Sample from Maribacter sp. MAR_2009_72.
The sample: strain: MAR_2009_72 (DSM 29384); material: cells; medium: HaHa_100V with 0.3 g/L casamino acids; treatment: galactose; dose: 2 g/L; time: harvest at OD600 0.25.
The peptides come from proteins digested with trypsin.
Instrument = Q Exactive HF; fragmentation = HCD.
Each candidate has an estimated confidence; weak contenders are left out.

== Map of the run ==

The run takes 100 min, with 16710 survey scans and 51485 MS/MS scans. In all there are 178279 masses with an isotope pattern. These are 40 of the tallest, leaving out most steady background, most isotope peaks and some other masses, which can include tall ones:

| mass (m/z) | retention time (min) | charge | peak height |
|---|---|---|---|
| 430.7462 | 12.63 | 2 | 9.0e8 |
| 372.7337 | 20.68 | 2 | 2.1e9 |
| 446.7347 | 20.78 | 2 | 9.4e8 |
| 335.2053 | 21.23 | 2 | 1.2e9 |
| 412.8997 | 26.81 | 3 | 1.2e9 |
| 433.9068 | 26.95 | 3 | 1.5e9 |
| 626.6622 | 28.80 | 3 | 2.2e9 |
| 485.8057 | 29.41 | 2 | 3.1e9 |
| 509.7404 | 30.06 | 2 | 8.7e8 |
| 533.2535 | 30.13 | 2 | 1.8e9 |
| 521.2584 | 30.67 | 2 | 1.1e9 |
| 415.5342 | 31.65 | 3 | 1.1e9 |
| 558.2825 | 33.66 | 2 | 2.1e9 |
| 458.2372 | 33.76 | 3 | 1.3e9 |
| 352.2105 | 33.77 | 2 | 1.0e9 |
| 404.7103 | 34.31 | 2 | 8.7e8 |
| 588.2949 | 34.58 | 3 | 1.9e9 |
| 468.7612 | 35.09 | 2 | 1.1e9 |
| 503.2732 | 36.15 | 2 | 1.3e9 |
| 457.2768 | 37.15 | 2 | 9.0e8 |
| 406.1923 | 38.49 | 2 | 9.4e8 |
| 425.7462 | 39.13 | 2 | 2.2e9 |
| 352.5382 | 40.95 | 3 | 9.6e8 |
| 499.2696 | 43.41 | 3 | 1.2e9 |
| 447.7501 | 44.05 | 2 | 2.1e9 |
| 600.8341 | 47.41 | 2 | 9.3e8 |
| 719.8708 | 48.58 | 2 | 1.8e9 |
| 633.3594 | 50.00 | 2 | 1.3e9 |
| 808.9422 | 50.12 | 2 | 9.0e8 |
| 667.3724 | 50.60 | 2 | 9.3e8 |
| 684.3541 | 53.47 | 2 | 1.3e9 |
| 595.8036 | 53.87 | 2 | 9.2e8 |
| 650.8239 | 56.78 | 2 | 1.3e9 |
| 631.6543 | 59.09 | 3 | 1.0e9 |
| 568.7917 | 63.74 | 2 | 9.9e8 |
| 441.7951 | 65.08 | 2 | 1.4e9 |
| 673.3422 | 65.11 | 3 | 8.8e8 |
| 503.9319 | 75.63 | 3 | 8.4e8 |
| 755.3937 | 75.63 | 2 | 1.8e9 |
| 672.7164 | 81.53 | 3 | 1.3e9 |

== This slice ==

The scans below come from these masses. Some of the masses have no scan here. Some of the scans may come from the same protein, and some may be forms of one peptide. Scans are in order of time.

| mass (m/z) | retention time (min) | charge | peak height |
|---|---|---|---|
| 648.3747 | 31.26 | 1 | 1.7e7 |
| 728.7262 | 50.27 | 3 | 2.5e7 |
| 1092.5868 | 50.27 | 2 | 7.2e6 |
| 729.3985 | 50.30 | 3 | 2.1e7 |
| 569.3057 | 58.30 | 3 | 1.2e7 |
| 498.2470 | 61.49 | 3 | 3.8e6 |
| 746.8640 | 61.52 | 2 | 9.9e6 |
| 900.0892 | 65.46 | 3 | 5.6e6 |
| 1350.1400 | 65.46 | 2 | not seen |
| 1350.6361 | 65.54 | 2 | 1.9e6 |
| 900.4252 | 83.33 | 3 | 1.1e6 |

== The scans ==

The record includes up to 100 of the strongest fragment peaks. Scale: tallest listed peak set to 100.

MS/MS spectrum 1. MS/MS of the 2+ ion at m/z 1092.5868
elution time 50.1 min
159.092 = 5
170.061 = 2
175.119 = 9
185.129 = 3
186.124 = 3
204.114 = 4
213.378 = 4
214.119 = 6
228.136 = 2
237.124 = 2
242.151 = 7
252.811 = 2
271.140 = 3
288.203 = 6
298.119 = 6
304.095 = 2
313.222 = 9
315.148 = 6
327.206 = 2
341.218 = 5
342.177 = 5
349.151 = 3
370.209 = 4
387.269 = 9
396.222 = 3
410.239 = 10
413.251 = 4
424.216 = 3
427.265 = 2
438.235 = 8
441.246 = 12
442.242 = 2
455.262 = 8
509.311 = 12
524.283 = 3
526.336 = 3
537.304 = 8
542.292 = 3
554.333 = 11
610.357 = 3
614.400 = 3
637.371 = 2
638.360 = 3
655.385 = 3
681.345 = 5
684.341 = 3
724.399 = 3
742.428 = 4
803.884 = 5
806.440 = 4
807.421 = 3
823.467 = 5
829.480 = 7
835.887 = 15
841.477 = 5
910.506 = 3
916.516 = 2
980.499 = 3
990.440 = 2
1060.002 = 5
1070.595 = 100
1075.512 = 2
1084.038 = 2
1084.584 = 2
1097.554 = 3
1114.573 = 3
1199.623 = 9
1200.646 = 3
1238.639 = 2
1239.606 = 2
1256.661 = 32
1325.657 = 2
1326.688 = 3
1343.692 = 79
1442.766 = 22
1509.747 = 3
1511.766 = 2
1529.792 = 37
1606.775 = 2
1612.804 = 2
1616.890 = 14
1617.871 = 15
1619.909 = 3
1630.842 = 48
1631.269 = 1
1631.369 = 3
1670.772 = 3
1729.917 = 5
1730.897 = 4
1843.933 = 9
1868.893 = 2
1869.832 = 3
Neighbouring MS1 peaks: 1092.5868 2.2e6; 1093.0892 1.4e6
Peptide: IAGVNVTSVSGEPGSSQNIVIR
Confidence in the match: 0.99
Identified fragments: 175.119: y1, 185.129: b2, 186.124: VN-CO internal, 214.119: VN internal, 228.136: NI internal, 242.151: b3, 271.140: GVN internal, 288.203: y2, 313.222: a4, 341.218: b4, 342.177: AGVN internal, 370.209: GVNV internal, 387.269: y3, 427.265: a5, 438.235: b5-NH3, 455.262: b5, 526.336: a6, 537.304: b6-NH3, 554.333: b6, 614.400: y5, 637.371: b7-H2O, 638.360: b7-NH3, 655.385: b7, 724.399: b8-H2O, 807.421: y16-NH3++, 823.467: b9-H2O, 829.480: y7, 841.477: b9, 910.506: b10-H2O, 916.516: y8, 1070.595: y10, 1097.554: b12-NH3, 1114.573: b12, 1199.623: y11, 1238.639: y12-H2O, 1256.661: y12, 1343.692: y13, 1442.766: y14, 1511.766: y15-H2O, 1529.792: y15, 1630.842: y16, 1729.917: y17, 1843.933: y18

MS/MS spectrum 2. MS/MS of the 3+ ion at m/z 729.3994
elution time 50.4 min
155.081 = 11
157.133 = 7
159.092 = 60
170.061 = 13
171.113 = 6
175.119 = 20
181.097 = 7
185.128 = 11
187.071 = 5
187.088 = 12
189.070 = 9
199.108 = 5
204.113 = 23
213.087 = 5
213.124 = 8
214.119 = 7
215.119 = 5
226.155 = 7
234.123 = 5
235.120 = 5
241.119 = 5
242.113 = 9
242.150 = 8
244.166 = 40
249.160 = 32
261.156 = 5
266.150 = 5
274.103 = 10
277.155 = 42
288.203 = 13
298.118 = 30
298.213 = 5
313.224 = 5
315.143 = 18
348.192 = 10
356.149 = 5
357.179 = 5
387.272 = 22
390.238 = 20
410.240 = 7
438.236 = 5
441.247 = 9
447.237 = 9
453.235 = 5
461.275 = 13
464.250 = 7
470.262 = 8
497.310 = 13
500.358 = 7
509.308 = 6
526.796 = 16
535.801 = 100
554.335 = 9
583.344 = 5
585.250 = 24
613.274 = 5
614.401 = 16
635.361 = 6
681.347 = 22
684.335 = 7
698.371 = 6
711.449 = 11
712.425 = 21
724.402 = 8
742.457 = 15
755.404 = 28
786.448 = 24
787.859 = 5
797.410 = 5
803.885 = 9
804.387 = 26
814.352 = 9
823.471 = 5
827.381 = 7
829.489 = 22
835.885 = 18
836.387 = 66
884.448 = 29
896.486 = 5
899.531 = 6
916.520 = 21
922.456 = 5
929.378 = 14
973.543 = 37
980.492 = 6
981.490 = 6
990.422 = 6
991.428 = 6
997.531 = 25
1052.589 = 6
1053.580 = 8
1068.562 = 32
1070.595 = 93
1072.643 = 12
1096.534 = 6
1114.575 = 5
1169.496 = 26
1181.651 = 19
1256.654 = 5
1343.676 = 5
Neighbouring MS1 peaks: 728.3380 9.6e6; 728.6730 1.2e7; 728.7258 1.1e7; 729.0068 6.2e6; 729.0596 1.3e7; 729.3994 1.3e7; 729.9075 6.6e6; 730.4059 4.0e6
Peptide: IAGVNVTSVSGEPGSSQNIVIR isolated at M+2
Confidence in the match: 0.99
Identified fragments: 157.133: a2, 175.119: y1, 185.128: b2, 242.113: PGS internal, 242.150: b3, 274.103: SGE internal, 288.203: y2, 387.272: y3, 438.236: b5-NH3, 500.358: y4, 526.796: y10-H2O++, 535.801: y10++, 554.335: b6, 614.401: y5, 724.402: b8-H2O, 742.457: y6, 823.471: b9-H2O, 829.489: y7, 916.520: y8, 973.543: y9, 1052.589: y10-H2O, 1070.595: y10, 1114.575: b12, 1256.654: y12

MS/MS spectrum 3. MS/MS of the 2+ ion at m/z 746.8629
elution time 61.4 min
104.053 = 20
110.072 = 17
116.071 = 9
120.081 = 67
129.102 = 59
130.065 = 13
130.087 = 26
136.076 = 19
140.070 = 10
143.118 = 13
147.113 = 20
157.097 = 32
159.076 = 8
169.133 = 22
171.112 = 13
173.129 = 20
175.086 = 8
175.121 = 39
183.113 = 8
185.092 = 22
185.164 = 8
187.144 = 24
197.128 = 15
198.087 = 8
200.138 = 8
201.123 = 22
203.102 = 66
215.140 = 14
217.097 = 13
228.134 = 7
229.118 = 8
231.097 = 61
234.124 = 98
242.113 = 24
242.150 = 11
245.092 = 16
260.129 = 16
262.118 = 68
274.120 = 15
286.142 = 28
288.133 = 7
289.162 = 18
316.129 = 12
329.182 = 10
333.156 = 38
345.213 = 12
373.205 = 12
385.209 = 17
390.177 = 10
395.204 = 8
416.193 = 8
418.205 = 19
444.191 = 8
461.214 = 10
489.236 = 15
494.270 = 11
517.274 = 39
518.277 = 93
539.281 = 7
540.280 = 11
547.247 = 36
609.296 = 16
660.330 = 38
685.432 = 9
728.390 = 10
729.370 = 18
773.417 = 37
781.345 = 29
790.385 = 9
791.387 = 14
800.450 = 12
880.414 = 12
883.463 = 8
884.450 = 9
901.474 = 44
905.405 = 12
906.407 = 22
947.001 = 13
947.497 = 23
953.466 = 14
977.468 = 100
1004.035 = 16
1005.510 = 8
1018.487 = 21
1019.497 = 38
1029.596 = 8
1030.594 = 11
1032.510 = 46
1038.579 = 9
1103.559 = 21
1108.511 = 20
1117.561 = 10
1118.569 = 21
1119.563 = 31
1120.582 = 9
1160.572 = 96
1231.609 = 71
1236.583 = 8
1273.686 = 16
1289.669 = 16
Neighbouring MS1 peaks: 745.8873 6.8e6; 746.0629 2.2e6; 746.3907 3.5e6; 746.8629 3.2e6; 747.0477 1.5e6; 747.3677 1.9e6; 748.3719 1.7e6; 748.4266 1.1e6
Peptide: unknown

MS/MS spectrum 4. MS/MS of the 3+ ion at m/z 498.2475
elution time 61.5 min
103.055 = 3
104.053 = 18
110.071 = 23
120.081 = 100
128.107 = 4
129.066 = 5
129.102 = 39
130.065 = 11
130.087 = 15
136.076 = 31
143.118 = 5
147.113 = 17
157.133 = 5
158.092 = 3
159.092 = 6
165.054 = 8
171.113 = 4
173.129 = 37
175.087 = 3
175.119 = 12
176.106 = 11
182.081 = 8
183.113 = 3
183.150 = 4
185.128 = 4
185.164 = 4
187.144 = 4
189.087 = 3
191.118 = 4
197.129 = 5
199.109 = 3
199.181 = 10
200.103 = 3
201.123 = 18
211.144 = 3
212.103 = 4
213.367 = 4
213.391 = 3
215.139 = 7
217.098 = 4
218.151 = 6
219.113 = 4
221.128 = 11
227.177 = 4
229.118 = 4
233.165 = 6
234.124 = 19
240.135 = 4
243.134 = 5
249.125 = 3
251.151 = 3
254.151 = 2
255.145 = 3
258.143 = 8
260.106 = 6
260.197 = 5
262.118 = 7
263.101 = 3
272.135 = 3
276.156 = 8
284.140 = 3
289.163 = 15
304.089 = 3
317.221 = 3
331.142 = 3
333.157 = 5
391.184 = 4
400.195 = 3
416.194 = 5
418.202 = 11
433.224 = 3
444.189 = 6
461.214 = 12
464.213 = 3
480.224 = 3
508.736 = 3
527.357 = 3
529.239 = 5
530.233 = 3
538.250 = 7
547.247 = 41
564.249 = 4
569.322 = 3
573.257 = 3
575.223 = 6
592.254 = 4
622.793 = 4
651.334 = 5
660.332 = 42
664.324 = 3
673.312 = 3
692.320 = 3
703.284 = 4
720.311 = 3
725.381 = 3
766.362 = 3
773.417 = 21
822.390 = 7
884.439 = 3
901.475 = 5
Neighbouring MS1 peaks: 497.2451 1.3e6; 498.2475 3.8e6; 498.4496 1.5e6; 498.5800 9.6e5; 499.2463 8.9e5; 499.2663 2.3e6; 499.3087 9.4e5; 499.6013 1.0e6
Peptide: no confident match

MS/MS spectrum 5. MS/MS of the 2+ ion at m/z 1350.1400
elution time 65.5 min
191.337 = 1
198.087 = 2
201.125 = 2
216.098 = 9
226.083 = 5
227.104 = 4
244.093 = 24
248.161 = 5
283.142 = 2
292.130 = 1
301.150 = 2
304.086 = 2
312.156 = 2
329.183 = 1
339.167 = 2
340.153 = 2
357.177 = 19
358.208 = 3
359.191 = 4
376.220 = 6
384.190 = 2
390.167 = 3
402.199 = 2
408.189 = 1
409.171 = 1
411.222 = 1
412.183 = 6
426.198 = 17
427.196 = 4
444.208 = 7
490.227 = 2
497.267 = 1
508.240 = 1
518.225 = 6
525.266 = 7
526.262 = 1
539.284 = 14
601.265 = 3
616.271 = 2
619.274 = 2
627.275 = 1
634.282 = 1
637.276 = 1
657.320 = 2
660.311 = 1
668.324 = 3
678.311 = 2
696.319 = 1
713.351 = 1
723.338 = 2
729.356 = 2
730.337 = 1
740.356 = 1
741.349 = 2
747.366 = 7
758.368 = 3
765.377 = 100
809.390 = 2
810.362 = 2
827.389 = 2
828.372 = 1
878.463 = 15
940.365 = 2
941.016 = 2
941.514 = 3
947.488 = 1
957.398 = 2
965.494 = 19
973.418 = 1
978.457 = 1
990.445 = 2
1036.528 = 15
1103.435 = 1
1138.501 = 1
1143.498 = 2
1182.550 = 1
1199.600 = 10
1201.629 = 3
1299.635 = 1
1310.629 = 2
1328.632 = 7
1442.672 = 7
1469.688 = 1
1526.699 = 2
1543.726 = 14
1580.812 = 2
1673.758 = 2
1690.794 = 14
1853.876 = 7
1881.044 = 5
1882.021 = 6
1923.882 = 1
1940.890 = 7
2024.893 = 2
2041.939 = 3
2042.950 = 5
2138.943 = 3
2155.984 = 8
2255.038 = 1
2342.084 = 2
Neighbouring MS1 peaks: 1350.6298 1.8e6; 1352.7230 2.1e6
Peptide: NEISVNTSYFTNEYASLPEYQTK isolated at M+1
Confidence in the match: 0.99
Identified fragments: 201.125: IS internal, 216.098: a2, 226.083: b2-H2O, 227.104: PE internal, 244.093: b2, 248.161: y2, 283.142: SVN-H2O internal, 292.130: YQ internal, 301.150: SVN internal, 329.183: a3, 339.167: b3-H2O, 340.153: b3-NH3, 357.177: b3, 358.208: y3-H2O, 359.191: y3-NH3, 376.220: y3, 390.167: PEY internal, 402.199: SVNT internal, 426.198: b4-H2O, 444.208: b4, 518.225: PEYQ internal, 525.266: b5-H2O, 539.284: y4, 619.274: PEYQT internal, 657.320: b6, 668.324: y5, 740.356: b7-H2O, 747.366: y6-H2O, 758.368: b7, 765.377: y6, 827.389: b8-H2O, 828.372: b8-NH3, 878.463: y7, 947.488: y8-H2O, 965.494: y8, 990.445: b9-H2O, 1036.528: y9, 1138.501: b10-NH3, 1199.600: y10, 1310.629: y11-H2O, 1328.632: y11, 1442.672: y12, 1526.699: y13-NH3, 1543.726: y13, 1673.758: y14-NH3, 1690.794: y14, 1940.890: y16, 2041.939: y17, 2042.950: y17 isotope, 2138.943: y18-NH3, 2155.984: y18, 2255.038: y19, 2342.084: y20

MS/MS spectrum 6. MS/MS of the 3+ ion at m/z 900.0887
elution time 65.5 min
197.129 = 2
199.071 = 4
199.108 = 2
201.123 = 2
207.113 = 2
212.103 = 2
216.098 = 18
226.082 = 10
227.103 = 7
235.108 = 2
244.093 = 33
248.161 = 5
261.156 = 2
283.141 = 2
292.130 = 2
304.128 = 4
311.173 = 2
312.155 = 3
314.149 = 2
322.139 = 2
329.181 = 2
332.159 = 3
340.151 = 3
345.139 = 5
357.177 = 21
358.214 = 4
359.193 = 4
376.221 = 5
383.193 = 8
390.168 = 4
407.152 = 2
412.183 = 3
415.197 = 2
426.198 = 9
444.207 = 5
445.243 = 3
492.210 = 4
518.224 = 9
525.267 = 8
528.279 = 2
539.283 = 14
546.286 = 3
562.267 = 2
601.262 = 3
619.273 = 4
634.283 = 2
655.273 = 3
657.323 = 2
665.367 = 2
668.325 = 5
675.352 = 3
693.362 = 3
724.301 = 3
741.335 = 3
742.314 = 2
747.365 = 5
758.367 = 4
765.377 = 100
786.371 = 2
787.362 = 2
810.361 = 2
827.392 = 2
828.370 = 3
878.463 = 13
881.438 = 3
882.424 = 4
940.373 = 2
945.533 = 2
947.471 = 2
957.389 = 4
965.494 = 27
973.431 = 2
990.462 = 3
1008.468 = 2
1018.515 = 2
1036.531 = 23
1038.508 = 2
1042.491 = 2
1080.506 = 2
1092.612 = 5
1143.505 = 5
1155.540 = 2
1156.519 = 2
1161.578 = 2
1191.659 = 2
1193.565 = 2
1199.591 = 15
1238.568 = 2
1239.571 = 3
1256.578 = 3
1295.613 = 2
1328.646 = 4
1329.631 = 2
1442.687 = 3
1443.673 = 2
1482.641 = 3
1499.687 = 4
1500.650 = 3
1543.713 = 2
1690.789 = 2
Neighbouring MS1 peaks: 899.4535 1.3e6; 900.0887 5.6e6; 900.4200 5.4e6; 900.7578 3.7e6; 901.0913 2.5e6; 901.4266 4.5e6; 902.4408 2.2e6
Peptide: NEISVNTSYFTNEYASLPEYQTK
Confidence in the match: 0.99
Identified fragments: 199.108: PE-CO internal, 201.123: IS internal, 207.113: YA-CO internal, 216.098: a2, 226.082: b2-H2O, 227.103: PE internal, 235.108: YA internal, 244.093: b2, 248.161: y2, 292.130: YQ internal, 304.128: YAS-H2O internal, 322.139: YAS internal, 329.181: a3, 340.151: b3-NH3, 345.139: TNE internal, 357.177: b3, 358.214: y3-H2O, 359.193: y3-NH3, 376.221: y3, 383.193: y6++, 390.168: PEY internal, 426.198: b4-H2O, 444.207: b4, 492.210: FTNE internal, 518.224: PEYQ internal, 525.267: b5-H2O, 539.283: y4, 619.273: PEYQT internal, 657.323: b6, 668.325: y5, 741.335: b7-NH3, 747.365: y6-H2O, 758.367: b7, 765.377: y6, 827.392: b8-H2O, 828.370: b8-NH3, 878.463: y7, 965.494: y8, 990.462: b9-H2O, 1008.468: b9, 1018.515: y9-H2O, 1036.531: y9, 1155.540: b10, 1199.591: y10, 1238.568: b11-H2O, 1239.571: b11-H2O isotope, 1256.578: b11, 1328.646: y11, 1442.687: y12, 1482.641: b13-NH3, 1543.713: y13, 1690.789: y14

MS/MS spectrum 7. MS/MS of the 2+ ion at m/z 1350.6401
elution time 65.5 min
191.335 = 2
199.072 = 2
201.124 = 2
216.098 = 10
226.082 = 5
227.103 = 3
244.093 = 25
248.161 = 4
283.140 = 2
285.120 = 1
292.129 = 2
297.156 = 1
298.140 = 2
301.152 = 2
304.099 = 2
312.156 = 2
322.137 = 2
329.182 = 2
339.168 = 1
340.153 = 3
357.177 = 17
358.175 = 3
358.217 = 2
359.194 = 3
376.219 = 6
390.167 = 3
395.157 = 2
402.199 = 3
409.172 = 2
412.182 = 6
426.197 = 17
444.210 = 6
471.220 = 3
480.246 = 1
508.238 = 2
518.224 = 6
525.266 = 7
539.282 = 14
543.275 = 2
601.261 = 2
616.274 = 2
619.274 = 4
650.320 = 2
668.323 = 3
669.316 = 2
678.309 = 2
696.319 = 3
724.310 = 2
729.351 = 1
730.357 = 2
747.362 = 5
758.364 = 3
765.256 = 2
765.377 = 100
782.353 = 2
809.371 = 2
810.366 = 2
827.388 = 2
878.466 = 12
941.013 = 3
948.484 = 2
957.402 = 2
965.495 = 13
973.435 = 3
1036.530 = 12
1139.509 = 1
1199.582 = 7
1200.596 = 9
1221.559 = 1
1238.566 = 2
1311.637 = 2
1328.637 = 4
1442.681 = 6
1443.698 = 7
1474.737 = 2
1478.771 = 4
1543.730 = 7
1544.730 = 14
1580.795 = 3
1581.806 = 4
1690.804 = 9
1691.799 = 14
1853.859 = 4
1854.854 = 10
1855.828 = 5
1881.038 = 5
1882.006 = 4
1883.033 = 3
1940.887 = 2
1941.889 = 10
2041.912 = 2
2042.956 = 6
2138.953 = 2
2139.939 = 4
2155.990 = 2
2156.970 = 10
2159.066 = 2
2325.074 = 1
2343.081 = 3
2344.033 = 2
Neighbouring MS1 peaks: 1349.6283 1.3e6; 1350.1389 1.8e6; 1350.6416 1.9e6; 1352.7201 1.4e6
Peptide: NEISVNTSYFTNEYASLPEYQTK isolated at M+2
Confidence in the match: 0.98
Identified fragments: 201.124: IS internal, 216.098: a2, 226.082: b2-H2O, 227.103: PE internal, 244.093: b2, 248.161: y2, 283.140: SVN-H2O internal, 292.129: YQ internal, 301.152: SVN internal, 322.137: YAS internal, 329.182: a3, 339.168: b3-H2O, 340.153: b3-NH3, 357.177: b3, 359.194: y3-NH3, 376.219: y3, 390.167: PEY internal, 402.199: SVNT internal, 426.197: b4-H2O, 444.210: b4, 518.224: PEYQ internal, 525.266: b5-H2O, 539.282: y4, 543.275: b5, 619.274: PEYQT internal, 650.320: y5-H2O, 668.323: y5, 747.362: y6-H2O, 758.364: b7, 765.377: y6, 827.388: b8-H2O, 878.466: y7, 965.495: y8, 1036.530: y9, 1199.582: y10, 1238.566: b11-H2O, 1328.637: y11, 1442.681: y12, 1543.730: y13, 1544.730: y13 isotope, 1690.804: y14, 1691.799: y14 isotope, 1853.859: y15, 1854.854: y15 isotope, 1940.887: y16, 1941.889: y16 isotope, 2138.953: y18-NH3, 2139.939: y18-NH3 isotope, 2155.990: y18, 2325.074: y20-NH3

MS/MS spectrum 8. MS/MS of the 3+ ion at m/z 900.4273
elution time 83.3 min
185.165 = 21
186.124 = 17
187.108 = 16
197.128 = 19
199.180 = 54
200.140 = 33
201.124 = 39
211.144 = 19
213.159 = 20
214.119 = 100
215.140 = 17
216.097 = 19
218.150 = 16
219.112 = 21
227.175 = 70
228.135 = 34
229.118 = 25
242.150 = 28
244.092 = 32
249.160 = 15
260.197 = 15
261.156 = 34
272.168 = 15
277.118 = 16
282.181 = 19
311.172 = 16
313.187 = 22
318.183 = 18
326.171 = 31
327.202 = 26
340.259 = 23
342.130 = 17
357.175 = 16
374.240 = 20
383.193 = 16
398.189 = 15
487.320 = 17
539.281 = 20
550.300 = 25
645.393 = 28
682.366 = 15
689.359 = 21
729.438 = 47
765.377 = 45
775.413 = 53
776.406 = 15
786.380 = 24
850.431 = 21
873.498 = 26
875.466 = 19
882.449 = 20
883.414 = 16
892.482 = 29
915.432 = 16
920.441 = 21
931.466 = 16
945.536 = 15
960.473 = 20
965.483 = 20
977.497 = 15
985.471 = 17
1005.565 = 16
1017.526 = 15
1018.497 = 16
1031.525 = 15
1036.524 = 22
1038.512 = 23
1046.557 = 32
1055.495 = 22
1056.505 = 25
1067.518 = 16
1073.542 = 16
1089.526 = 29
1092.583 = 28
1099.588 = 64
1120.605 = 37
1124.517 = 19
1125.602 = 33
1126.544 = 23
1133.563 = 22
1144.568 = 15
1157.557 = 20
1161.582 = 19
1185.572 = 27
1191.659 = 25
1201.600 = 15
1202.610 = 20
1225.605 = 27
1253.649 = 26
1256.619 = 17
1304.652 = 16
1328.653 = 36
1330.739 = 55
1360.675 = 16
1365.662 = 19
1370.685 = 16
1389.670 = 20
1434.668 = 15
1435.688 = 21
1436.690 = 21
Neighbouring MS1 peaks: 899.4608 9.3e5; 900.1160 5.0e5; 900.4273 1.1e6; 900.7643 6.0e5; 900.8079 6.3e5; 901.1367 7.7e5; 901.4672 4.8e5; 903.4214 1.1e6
Peptide: NEISVNTSYFTNEYASLPEYQTK isolated at M+1
Confidence in the match: 0.50
Alternative assignments: other [0.50]
Identified fragments: 216.097: a2, 244.092: b2, 357.175: b3, 383.193: y6++, 539.281: y4, 765.377: y6, 965.483: y8, 1036.524: y9, 1328.653: y11

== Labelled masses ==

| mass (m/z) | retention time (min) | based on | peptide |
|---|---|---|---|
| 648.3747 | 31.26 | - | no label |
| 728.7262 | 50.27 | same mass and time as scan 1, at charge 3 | IAGVNVTSVSGEPGSSQNIVIR |
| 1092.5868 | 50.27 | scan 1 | IAGVNVTSVSGEPGSSQNIVIR |
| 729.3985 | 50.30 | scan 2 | IAGVNVTSVSGEPGSSQNIVIR isolated at M+2 |
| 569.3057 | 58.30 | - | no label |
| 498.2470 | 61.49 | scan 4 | no label |
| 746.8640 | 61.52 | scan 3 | no label |
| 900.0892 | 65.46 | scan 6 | NEISVNTSYFTNEYASLPEYQTK |
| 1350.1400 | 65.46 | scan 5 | NEISVNTSYFTNEYASLPEYQTK isolated at M+1 |
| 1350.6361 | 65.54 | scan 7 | NEISVNTSYFTNEYASLPEYQTK isolated at M+2 |
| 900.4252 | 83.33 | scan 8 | NEISVNTSYFTNEYASLPEYQTK isolated at M+1 (only a guess) |